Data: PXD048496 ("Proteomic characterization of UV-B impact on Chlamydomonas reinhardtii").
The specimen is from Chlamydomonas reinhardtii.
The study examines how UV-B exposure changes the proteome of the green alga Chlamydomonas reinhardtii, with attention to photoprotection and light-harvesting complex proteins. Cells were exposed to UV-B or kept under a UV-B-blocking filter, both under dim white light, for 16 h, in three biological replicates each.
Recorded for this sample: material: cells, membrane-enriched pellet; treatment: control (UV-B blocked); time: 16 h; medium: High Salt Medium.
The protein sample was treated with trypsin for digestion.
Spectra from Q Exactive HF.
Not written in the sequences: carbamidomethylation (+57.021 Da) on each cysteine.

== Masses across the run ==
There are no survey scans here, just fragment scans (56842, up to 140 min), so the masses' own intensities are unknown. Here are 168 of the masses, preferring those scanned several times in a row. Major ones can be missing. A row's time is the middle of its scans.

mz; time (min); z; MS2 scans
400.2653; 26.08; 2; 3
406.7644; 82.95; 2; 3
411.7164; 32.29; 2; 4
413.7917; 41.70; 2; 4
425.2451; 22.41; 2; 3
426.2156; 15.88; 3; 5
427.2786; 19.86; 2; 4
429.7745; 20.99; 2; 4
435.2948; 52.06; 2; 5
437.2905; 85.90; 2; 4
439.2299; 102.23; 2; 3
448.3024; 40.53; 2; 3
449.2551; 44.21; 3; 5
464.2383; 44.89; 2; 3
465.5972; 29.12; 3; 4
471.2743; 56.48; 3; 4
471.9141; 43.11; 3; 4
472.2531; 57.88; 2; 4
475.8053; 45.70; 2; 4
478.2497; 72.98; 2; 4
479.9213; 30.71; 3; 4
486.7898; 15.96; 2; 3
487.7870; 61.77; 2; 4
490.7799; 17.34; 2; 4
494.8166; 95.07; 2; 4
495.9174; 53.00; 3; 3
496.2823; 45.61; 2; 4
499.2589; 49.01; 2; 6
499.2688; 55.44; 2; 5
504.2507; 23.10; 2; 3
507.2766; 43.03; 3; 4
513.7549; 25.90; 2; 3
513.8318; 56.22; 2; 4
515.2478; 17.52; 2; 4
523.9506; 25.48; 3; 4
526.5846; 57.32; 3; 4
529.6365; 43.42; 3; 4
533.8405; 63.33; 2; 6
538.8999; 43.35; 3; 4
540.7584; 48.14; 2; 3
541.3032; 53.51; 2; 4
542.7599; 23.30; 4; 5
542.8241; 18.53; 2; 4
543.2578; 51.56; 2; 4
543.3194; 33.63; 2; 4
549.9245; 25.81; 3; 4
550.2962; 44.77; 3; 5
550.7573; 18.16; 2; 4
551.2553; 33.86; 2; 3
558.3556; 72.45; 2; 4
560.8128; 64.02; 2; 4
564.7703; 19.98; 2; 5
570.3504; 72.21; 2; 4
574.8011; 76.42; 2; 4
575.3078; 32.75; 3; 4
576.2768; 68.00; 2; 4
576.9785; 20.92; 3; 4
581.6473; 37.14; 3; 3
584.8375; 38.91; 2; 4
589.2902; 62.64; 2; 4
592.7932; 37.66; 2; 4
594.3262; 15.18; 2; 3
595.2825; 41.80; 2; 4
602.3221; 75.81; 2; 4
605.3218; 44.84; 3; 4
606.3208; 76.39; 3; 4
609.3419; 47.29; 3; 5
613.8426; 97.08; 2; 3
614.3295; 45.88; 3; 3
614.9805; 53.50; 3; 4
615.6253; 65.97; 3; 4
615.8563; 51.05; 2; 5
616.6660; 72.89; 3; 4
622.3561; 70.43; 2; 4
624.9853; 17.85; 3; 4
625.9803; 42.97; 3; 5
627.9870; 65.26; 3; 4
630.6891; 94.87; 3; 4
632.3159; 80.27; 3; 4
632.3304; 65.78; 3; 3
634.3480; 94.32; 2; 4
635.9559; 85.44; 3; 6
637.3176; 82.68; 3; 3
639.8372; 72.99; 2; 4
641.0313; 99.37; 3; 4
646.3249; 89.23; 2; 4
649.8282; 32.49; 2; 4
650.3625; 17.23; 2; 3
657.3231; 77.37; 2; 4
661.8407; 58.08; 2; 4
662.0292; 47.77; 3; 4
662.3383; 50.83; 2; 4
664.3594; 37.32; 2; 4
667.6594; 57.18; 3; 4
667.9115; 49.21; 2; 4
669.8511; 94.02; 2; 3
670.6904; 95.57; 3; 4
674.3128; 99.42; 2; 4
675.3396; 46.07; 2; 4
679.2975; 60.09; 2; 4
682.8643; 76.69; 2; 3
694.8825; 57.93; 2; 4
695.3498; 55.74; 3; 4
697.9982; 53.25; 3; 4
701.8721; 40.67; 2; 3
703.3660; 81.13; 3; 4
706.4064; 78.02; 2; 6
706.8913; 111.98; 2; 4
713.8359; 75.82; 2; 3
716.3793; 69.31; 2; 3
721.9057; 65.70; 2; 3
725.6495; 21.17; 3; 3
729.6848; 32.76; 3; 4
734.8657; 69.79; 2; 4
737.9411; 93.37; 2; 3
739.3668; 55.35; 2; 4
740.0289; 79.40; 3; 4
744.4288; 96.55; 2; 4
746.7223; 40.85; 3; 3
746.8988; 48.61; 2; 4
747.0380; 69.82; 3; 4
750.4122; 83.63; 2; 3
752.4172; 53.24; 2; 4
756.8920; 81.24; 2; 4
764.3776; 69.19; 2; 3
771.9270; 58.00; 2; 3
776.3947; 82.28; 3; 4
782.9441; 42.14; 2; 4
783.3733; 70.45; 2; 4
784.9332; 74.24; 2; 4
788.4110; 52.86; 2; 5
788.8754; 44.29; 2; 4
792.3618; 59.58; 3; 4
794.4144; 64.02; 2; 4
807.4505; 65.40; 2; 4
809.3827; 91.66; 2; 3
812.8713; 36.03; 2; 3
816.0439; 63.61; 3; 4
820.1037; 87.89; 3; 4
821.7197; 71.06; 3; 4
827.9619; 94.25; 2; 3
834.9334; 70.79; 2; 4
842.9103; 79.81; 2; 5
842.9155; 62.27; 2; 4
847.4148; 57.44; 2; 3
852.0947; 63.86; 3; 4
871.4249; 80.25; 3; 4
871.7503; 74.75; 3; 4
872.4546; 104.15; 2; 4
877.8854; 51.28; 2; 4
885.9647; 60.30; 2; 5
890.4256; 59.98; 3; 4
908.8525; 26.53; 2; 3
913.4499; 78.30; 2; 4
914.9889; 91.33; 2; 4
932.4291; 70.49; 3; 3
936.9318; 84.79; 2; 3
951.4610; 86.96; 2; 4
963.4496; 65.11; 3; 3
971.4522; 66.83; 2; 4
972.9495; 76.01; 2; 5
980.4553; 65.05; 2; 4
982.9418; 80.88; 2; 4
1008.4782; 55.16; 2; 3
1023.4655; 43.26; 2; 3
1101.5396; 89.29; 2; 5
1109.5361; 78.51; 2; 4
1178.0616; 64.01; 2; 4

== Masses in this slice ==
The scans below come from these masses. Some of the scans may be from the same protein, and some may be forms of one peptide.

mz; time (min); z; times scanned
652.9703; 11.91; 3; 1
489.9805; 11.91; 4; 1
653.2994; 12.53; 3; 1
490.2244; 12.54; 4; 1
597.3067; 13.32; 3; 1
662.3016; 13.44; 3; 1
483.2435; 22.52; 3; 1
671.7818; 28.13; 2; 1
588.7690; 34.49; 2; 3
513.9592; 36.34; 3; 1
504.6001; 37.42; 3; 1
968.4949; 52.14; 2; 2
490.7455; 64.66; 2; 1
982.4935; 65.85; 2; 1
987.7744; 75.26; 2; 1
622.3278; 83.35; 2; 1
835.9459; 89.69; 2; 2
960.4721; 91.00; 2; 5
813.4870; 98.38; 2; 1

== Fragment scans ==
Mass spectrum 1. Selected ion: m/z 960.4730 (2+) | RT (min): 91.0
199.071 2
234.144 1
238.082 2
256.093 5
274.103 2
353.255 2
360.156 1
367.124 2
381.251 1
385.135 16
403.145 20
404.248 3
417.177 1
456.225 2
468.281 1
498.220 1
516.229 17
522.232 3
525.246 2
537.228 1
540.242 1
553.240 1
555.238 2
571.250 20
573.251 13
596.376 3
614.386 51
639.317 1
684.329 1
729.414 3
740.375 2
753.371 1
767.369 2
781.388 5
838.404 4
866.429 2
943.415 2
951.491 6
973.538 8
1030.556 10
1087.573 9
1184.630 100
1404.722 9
Fragment assignments: 234.144 y2, 404.248 y4, 614.386 y6, 729.414 y7, 973.538 y9, 1030.556 y10, 1087.573 y11, 1184.630 y12, 1404.722 y14, 274.103 b3, 403.145 b4, 516.229 b5, 573.251 b6, 596.376 y6-H2O, 256.093 b3-H2O, 385.135 b4-H2O, 498.220 b5-H2O, 555.238 b6-H2O, 360.156 PFD internal, 381.251 PLGL internal, 417.177 GPFD internal, 456.225 PGGPF internal, 468.281 PLGLS internal, 571.250 PGGPFD internal
Possible sequences:
1. (fo)-GTSELGYPGGPFDPLGLSK	85%

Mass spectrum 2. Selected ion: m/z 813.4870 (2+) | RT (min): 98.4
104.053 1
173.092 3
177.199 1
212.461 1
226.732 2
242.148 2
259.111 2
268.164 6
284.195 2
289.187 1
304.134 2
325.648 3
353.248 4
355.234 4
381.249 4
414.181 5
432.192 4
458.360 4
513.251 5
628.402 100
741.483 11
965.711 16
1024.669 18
Fragment assignments: 628.402 y6, 741.483 y7, 1024.669 y10, 173.092 b2, 304.134 b3, 432.192 b5, 414.181 b5-H2O, 513.251 b6-H2O, 242.148 AGI internal, 268.164 IPG internal, 284.195 GIL internal, 355.234 AGIL internal, 381.249 LIPG internal, 104.053 immonium M
Possible sequences:
1. TAMAGVAGILIPGLLTK	90%

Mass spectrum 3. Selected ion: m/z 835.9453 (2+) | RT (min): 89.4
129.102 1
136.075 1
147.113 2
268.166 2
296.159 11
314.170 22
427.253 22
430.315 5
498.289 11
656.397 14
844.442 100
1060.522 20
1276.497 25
Fragment assignments: 147.113 y1, 844.442 y8, 1060.522 y10, 314.170 b3, 427.253 b4, 498.289 b5, 129.102 y1-H2O, 296.159 b3-H2O
Possible sequences:
1. (fo)-VSVLAITDPGDSDIIK	40%

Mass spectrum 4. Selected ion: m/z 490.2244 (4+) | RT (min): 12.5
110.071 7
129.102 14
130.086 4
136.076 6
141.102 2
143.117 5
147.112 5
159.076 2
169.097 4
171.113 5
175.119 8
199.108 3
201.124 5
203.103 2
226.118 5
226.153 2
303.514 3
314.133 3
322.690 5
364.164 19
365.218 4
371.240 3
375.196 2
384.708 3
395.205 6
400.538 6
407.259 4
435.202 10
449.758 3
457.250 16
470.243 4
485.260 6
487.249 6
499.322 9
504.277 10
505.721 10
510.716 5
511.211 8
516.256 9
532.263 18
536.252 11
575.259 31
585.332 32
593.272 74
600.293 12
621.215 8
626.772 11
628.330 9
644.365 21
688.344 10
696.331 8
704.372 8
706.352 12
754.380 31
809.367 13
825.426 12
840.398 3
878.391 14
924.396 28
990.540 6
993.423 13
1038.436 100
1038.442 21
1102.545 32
Fragment assignments: 147.112 y1, 364.164 y3, 435.202 y4, 536.252 y5, 593.272 y6, 706.352 y7, 575.259 y11²⁺, 159.076 b2, 395.205 b4, 532.263 b5, 809.367 b8, 924.396 b9, 1038.436 b10, 626.772 b12²⁺, 129.102 y1-H2O, 130.086 y1-NH3, 688.344 y7-H2O, 510.716 b10-H2O²⁺, 511.211 b10-NH3²⁺, 143.117 LG-CO internal, 171.113 LG internal, 110.071 immonium H, 136.076 immonium Y
Possible sequences:
1. TGVHHYGGN(deam)NVDLGTACGK	70%
2. TGVHHYGGNN(deam)VDLGTACGK	20%
The fragments leave the site open.

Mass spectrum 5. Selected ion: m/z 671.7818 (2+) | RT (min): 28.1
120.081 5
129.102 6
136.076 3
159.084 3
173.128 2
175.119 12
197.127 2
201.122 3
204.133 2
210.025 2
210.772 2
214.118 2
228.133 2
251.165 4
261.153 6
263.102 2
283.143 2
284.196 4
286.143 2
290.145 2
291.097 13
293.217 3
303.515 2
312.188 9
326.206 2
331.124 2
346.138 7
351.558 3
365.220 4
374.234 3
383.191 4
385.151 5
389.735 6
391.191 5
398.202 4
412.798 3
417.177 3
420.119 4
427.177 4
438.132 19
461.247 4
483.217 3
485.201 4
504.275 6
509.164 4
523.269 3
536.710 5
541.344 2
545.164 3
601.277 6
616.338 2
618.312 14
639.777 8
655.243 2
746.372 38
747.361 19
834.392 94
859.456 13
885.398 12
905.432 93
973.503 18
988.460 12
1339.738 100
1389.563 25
Fragment assignments: 175.119 y1, 290.145 y2, 391.191 y3, 504.275 y4, 618.312 y5, 747.361 y6, 834.392 y7, 905.432 y8, 291.097 b2, 438.132 b3, 509.164 b4, 988.460 y9-CH4SO, 420.119 b3-H2O, 263.102 a2, 639.777 precursor-CH4SO²⁺, 228.133 NL internal, 331.124 SEN internal, 120.081 immonium F
Possible sequences:
1. (fo)-DFM(ox)ASENLTDR	85%

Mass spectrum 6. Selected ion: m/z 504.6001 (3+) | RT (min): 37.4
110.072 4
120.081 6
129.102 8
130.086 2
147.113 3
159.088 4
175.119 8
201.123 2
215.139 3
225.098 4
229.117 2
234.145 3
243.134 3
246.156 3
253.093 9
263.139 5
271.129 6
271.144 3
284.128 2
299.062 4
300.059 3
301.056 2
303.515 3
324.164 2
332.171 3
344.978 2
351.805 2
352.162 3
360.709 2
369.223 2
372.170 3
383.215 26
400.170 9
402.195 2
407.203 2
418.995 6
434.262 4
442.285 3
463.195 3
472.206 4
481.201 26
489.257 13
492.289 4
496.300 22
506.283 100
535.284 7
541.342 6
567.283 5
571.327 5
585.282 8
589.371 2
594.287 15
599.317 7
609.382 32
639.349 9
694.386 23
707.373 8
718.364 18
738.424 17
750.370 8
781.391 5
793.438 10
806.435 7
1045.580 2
Fragment assignments: 147.113 y1, 234.145 y2, 434.262 y4, 253.093 b2, 352.162 b3, 481.201 b4, 594.287 b5, 707.373 b6, 129.102 y1-H2O, 130.086 y1-NH3, 463.195 b4-H2O, 225.098 a2, 324.164 a3, 110.072 immonium H, 120.081 immonium F
Possible sequences:
1. (fo)-SHVELLSFHTVSK	85%

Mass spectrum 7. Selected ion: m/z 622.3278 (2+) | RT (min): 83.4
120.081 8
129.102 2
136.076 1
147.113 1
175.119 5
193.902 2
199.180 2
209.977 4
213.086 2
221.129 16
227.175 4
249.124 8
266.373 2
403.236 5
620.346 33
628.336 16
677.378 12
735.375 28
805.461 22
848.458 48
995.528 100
Fragment assignments: 175.119 y1, 620.346 y5, 735.375 y6, 848.458 y7, 995.528 y8, 249.124 b2, 221.129 a2, 120.081 immonium F
Possible sequences:
1. TFFLDNFALR	99%

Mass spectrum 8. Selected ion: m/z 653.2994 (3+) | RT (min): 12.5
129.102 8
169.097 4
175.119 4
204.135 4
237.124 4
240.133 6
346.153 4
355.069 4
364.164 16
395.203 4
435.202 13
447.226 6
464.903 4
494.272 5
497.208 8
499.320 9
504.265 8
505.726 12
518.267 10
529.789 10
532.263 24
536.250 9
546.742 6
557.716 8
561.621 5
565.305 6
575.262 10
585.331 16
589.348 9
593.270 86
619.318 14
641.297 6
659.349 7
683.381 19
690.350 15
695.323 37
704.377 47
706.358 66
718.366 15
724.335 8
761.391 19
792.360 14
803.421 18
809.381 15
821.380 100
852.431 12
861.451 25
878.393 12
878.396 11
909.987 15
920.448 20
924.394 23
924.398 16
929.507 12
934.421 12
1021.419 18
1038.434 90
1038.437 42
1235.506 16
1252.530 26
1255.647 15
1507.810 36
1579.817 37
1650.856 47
Fragment assignments: 204.135 y2, 364.164 y3, 435.202 y4, 536.250 y5, 593.270 y6, 706.358 y7, 821.380 y8, 920.448 y9, 575.262 y11²⁺, 395.203 b4, 532.263 b5, 695.323 b6, 924.394 b9, 1038.437 b10, 1252.530 b12, 129.102 y1-H2O, 346.153 y3-H2O, 240.133 b3-H2O, 1021.419 b10-NH3, 1235.506 b12-NH3, 504.265 a5
Possible sequences:
1. TGVHHYGGN(deam)NVDLGTACGK	80%
2. TGVHHYGGNN(deam)VDLGTACGK	10%
The fragments leave the site open.

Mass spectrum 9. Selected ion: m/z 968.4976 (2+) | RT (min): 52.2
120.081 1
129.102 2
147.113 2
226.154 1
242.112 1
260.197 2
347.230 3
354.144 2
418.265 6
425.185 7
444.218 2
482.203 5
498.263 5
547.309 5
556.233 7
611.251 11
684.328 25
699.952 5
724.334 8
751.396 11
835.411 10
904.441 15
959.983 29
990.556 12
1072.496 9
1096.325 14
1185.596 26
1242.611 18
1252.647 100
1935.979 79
Fragment assignments: 147.113 y1, 260.197 y2, 347.230 y3, 418.265 y4, 547.309 y5, 751.396 y7, 1252.647 y12, 904.441 y18²⁺, 226.154 b2, 498.263 b5, 684.328 b7, 1072.496 b11, 1185.596 b12, 1242.611 b13, 129.102 y1-H2O, 959.983 precursor-NH3²⁺, 1935.979 precursor, 242.112 PGS internal, 556.233 PGSQGE internal, 120.081 immonium F
Possible sequences:
1. KPGSQGEPGSFLGFEASLK	99%

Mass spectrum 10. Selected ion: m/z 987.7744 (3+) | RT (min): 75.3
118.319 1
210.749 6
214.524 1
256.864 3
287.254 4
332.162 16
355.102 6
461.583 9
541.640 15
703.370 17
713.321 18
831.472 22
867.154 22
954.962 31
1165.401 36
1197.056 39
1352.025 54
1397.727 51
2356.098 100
Fragment assignments: none made
Possible sequences: no peptide assigned

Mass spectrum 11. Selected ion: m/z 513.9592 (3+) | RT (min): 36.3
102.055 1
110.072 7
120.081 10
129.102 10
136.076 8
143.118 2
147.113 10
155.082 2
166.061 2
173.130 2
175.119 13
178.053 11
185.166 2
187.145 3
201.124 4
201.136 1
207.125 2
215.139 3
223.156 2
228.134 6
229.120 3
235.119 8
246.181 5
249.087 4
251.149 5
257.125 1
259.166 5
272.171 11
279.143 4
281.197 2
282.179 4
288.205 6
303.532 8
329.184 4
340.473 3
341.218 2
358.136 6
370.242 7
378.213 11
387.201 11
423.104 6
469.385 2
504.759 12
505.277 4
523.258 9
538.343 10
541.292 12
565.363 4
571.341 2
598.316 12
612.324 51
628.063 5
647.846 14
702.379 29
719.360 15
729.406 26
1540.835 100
Fragment assignments: 147.113 y1, 246.181 y2, 173.130 y3²⁺, 702.379 y6, 378.213 b3, 612.324 b5, 541.292 b9²⁺, 598.316 b10²⁺, 647.846 b11²⁺, 129.102 y1-H2O, 341.218 LLN internal, 358.136 NEN internal, 102.055 immonium E, 110.072 immonium H
Possible sequences:
1. (fo)-VLHPHLLNENVVK	85%

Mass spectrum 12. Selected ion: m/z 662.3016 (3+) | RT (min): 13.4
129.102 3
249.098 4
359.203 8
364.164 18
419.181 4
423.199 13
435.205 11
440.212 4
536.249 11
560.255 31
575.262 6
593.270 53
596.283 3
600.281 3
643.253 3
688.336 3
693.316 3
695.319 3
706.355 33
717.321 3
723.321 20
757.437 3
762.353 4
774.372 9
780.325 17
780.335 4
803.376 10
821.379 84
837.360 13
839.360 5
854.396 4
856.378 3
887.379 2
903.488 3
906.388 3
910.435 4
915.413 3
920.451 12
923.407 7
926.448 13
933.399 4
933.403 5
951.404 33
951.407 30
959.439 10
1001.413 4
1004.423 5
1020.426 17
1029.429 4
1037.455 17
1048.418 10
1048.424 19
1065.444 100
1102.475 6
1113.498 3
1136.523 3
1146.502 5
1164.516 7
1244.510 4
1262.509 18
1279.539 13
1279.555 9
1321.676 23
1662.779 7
Fragment assignments: 364.164 y3, 435.205 y4, 536.249 y5, 593.270 y6, 706.355 y7, 821.379 y8, 920.451 y9, 600.281 y17³⁺, 423.199 b4, 560.255 b5, 723.321 b6, 780.335 b7, 837.360 b8, 419.181 b8²⁺, 951.407 b9, 1065.444 b10, 1164.516 b11, 1279.539 b12, 129.102 y1-H2O, 575.262 y6-H2O, 688.336 y7-H2O, 803.376 y8-H2O, 933.399 b9-H2O, 1048.424 b10-NH3, 1146.502 b11-H2O, 1262.509 b12-NH3, 923.407 a9, 1037.455 a10, 1136.523 a11
Possible sequences:
1. (fo)-TGVHHYGGNNVDLGTACGK	90%

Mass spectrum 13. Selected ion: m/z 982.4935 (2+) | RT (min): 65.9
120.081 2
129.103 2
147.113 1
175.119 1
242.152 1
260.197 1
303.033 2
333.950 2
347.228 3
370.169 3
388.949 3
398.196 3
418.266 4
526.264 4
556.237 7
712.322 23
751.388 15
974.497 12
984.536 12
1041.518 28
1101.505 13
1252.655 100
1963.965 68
Fragment assignments: 147.113 y1, 260.197 y2, 347.228 y3, 418.266 y4, 751.388 y7, 1252.655 y12, 526.264 b5, 712.322 b7, 129.103 a1, 1963.965 precursor, 370.169 PGSQ internal, 556.237 PGSQGE internal, 120.081 immonium F
Possible sequences:
1. (fo)-KPGSQGEPGSFLGFEASLK	30%

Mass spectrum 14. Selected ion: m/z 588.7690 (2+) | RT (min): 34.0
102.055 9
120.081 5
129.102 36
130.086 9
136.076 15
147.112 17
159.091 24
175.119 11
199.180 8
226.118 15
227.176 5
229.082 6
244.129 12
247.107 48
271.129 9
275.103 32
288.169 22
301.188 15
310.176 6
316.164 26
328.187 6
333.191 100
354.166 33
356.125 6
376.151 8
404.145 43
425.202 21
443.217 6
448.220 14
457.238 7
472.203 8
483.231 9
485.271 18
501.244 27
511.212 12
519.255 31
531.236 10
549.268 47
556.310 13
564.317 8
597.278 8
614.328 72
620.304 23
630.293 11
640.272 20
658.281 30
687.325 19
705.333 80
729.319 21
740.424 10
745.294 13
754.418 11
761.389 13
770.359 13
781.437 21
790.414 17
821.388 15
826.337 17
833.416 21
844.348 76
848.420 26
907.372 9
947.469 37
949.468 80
Fragment assignments: 147.112 y1, 333.191 y2, 448.220 y3, 519.255 y4, 705.333 y5, 229.082 b2, 472.203 b4, 658.281 b5, 729.319 b6, 844.348 b7, 129.102 y1-H2O, 130.086 y1-NH3, 316.164 y2-NH3, 501.244 y4-H2O, 687.325 y5-H2O, 640.272 b5-H2O, 826.337 b7-H2O, 102.055 immonium E, 159.091 immonium W
Possible sequences:
1. (fo)-EADKWADWK	85%

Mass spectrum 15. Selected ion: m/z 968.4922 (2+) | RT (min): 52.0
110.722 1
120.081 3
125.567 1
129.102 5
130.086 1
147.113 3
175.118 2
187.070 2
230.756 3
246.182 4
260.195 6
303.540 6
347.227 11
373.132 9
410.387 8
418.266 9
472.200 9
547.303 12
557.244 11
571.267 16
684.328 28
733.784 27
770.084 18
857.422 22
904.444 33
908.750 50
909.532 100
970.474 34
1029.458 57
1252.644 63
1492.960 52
The same precursor as scan 9 and at about the same time. The peaks in common include scan 9's b7, y1, y2, y3, y4, y5, y12 and y18²⁺.
Fragment assignments: 147.113 y1, 260.195 y2, 347.227 y3, 418.266 y4, 547.303 y5, 1252.644 y12, 904.444 y18²⁺, 684.328 b7, 129.102 y1-H2O, 130.086 y1-NH3, 120.081 immonium F
Possible sequences:
1. KPGSQGEPGSFLGFEASLK	90%

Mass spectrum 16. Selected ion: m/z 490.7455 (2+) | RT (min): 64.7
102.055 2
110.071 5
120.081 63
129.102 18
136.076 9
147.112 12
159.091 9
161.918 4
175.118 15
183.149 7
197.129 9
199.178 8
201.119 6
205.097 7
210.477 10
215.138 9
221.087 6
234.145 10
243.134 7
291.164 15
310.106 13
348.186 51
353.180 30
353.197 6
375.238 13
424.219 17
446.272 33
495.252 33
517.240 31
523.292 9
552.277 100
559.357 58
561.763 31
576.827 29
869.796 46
Fragment assignments: 147.112 y1, 234.145 y2, 291.164 y3, 348.186 y4, 495.252 y5, 552.277 y6, 129.102 y1-H2O, 120.081 immonium F
Possible sequences:
1. (pyro)-QGLFGFGGSK	99%

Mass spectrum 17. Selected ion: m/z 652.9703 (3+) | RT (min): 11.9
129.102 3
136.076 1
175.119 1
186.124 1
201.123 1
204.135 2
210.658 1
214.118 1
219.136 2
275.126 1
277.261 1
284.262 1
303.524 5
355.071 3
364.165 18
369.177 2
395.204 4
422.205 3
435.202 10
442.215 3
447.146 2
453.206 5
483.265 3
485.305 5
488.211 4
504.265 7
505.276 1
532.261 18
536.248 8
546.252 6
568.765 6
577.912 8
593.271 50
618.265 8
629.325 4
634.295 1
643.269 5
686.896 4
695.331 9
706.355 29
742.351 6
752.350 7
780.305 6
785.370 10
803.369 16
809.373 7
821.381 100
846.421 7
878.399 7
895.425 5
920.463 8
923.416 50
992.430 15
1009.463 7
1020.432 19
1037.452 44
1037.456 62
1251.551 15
Relative to scan 12, the neutral mass is about 27.99 Da lighter. The peaks in common include scan 12's y3, y4, y5, y6, y7 and y8. Moved by the same mass: that scan's b4 to 395.204, b5 to 532.261, b6 to 695.331, b7 to 752.350, b8 to 809.373.
Fragment assignments: 204.135 y2, 364.165 y3, 435.202 y4, 536.248 y5, 593.271 y6, 706.355 y7, 821.381 y8, 395.204 b4, 532.261 b5, 695.331 b6, 752.350 b7, 809.373 b8, 923.416 b9, 1037.456 b10, 568.765 b11²⁺, 1251.551 b12, 129.102 y1-H2O, 186.124 y2-H2O, 803.369 y8-H2O, 453.206 b9-H2O²⁺, 1020.432 b10-NH3, 504.265 a5, 1009.463 a10, 214.118 NV internal, 275.126 HH internal, 136.076 immonium Y
Possible sequences:
1. TGVHHYGGNNVDLGTACGK	99%

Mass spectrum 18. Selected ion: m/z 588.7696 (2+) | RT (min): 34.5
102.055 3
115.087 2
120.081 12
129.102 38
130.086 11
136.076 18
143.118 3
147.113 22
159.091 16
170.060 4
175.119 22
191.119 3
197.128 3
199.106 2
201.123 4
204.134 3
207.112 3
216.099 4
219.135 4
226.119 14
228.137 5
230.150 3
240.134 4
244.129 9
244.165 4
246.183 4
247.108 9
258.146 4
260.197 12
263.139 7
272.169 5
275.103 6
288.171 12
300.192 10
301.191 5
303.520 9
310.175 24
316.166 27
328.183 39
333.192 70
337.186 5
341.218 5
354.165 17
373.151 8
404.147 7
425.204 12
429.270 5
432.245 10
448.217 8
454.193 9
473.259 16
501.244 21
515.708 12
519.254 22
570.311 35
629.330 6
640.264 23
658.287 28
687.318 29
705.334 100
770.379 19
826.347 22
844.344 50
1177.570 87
The same precursor as scan 14. Recurring here: scan 14's b5, b7, y1, y2, y3, y4 and y5.
Fragment assignments: 147.113 y1, 333.192 y2, 448.217 y3, 519.254 y4, 705.334 y5, 658.287 b5, 844.344 b7, 129.102 y1-H2O, 130.086 y1-NH3, 316.166 y2-NH3, 501.244 y4-H2O, 687.318 y5-H2O, 454.193 b4-H2O, 640.264 b5-H2O, 244.129 DK internal, 373.151 WAD internal, 102.055 immonium E, 159.091 immonium W
Possible sequences:
1. (fo)-EADKWADWK	90%

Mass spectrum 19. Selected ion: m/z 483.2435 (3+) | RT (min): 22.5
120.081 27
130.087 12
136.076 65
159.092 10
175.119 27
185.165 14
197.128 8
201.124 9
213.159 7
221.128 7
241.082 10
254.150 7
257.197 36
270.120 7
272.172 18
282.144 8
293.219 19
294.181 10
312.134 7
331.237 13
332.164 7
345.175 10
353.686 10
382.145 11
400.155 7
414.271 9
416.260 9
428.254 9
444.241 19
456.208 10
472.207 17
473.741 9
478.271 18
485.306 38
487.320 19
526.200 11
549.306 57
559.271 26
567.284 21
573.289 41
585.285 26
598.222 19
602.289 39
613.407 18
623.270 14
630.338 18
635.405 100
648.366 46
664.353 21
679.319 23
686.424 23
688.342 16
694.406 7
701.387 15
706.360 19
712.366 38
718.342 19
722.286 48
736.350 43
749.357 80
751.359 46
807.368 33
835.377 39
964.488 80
Fragment assignments: 331.237 y3, 478.271 y4, 549.306 y5, 712.366 y6, 345.175 b3, 444.241 b4, 573.289 b5, 736.350 b6, 130.087 y1-NH3, 201.124 y2-NH3, 414.271 y4-CH4SO, 485.306 y5-CH4SO, 718.342 b6-H2O, 332.164 AM(ox)L internal, 382.145 YAM(ox) internal, 136.076 immonium Y
Possible sequences:
1. KSEVEYYAM(ox)LAK	99%

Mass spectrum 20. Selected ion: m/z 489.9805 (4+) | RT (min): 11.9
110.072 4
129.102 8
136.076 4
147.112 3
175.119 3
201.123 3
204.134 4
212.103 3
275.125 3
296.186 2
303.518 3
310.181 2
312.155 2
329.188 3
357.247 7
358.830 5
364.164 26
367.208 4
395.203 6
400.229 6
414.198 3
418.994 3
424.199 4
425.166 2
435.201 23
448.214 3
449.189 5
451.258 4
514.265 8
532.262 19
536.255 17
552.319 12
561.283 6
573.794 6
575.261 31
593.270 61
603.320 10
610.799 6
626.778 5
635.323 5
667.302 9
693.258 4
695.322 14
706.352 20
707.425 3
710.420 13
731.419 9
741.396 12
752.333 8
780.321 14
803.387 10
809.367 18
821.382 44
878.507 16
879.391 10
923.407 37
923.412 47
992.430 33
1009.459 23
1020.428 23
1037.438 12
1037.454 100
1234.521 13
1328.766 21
Same neutral mass as scan 17, in a different charge state and at about the same time. The peaks in common include that scan's b9, b10, y2, y3, y4, y6, y7 and y8.
Fragment assignments: 147.112 y1, 204.134 y2, 364.164 y3, 435.201 y4, 593.270 y6, 706.352 y7, 821.382 y8, 395.203 b4, 532.262 b5, 695.322 b6, 809.367 b8, 923.412 b9, 1037.454 b10, 129.102 y1-H2O, 575.261 y6-H2O, 1020.428 b10-NH3, 1234.521 b12-NH3, 367.208 a4, 1009.459 a10, 275.125 HH internal, 110.072 immonium H, 136.076 immonium Y
Possible sequences:
1. TGVHHYGGNNVDLGTACGK	99%
Likely interfering peptide: AAPPKQPAGGPAAPIK/3 at m/z 490.95, with 357.247 y3, 710.420 y8, 878.507 y10, 1328.766 y14

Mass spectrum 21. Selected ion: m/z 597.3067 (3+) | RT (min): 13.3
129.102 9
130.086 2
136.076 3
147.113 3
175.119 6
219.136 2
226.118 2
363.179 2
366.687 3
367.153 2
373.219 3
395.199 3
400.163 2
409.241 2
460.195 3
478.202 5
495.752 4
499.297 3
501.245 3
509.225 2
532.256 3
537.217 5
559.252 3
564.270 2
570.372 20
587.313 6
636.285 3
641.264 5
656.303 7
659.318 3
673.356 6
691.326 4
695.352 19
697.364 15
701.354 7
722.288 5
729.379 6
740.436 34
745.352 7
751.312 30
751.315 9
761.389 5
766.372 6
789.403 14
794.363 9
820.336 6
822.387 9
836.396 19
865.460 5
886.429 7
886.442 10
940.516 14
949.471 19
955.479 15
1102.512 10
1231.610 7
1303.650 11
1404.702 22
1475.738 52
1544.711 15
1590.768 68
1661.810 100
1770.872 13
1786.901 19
Fragment assignments: 175.119 y1, 495.752 y8²⁺, 1303.650 y11, 1404.702 y12, 1475.738 y13, 1590.768 y14, 1661.810 y15, 745.352 y6-NH3, 1102.512 y9-NH3, 729.379 y13-H2O²⁺, 822.387 y15-H2O²⁺
Possible sequences:
1. KADATALEEVSNRTER	90%

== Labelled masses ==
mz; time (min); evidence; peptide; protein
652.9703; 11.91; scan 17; TGVHHYGGNNVDLGTACGK; Ribosomal protein eL8/eL30/eS12/Gadd45 domain-containing protein (A8ICT1)
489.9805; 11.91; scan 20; TGVHHYGGNNVDLGTACGK; Ribosomal protein eL8/eL30/eS12/Gadd45 domain-containing protein (A8ICT1)
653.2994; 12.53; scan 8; TGVHHYGGN(deam)NVDLGTACGK (site uncertain); Ribosomal protein eL8/eL30/eS12/Gadd45 domain-containing protein (A8ICT1)
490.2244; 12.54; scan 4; TGVHHYGGN(deam)NVDLGTACGK (site uncertain); Ribosomal protein eL8/eL30/eS12/Gadd45 domain-containing protein (A8ICT1)
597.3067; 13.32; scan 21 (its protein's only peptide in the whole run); KADATALEEVSNRTER; C1q domain-containing protein (A0A2K3E3H6) (rests on one peptide)
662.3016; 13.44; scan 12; (fo)-TGVHHYGGNNVDLGTACGK; Ribosomal protein eL8/eL30/eS12/Gadd45 domain-containing protein (A8ICT1)
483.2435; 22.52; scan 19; KSEVEYYAM(ox)LAK; Ribosomal protein eL8/eL30/eS12/Gadd45 domain-containing protein (A8ICT1)
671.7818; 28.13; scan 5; (fo)-DFM(ox)ASENLTDR; Maintenance of Photosystem II under High light 2 C-terminal domain-containing protein (A8HY43)
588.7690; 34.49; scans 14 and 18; (fo)-EADKWADWK; LhcI-4
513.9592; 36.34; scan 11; (fo)-VLHPHLLNENVVK; Alanine aminotransferase (Q42685)
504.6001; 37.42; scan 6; (fo)-SHVELLSFHTVSK; Alanine aminotransferase (Q42685)
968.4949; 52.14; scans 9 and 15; KPGSQGEPGSFLGFEASLK; LhcI-4
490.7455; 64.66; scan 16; (pyro)-QGLFGFGGSK; NADP-dependent oxidoreductase domain-containing protein (A0A2K3D3Y6)
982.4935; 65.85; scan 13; (fo)-KPGSQGEPGSFLGFEASLK (only a guess); LhcI-4, if the peptide is right
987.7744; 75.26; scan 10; unlabelled; -
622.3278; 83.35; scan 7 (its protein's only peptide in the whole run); TFFLDNFALR; Uncharacterized protein (A8ISN1) (rests on one peptide)
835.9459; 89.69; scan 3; (fo)-VSVLAITDPGDSDIIK (only a guess); Ribosomal protein eL8/eL30/eS12/Gadd45 domain-containing protein (A8ICT1), if the peptide is right
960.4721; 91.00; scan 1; (fo)-GTSELGYPGGPFDPLGLSK; LhcI-4
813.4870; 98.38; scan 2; TAMAGVAGILIPGLLTK; LhcI-4

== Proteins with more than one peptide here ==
- Scans 1, 2, 9, 14, 15 and 18: 4 peptides of Chlorophyll a-b binding protein, chloroplastic (LhcI-4, Q75VY7). These scans cover residues 79-95 and 143-189 of its 243 residues. Scan 13 may belong here too.
- Scans 4, 8, 12, 17, 19 and 20: 2 peptides of Ribosomal protein eL8/eL30/eS12/Gadd45 domain-containing protein (CHLRE_10g420750v5, A8ICT1). These scans cover residues 58-88 of its 110 residues. Scan 3 may belong here too.
- Scans 6 and 11: 2 peptides of Alanine aminotransferase (Q42685). These scans cover residues 53-65 and 327-339 of its 521 residues.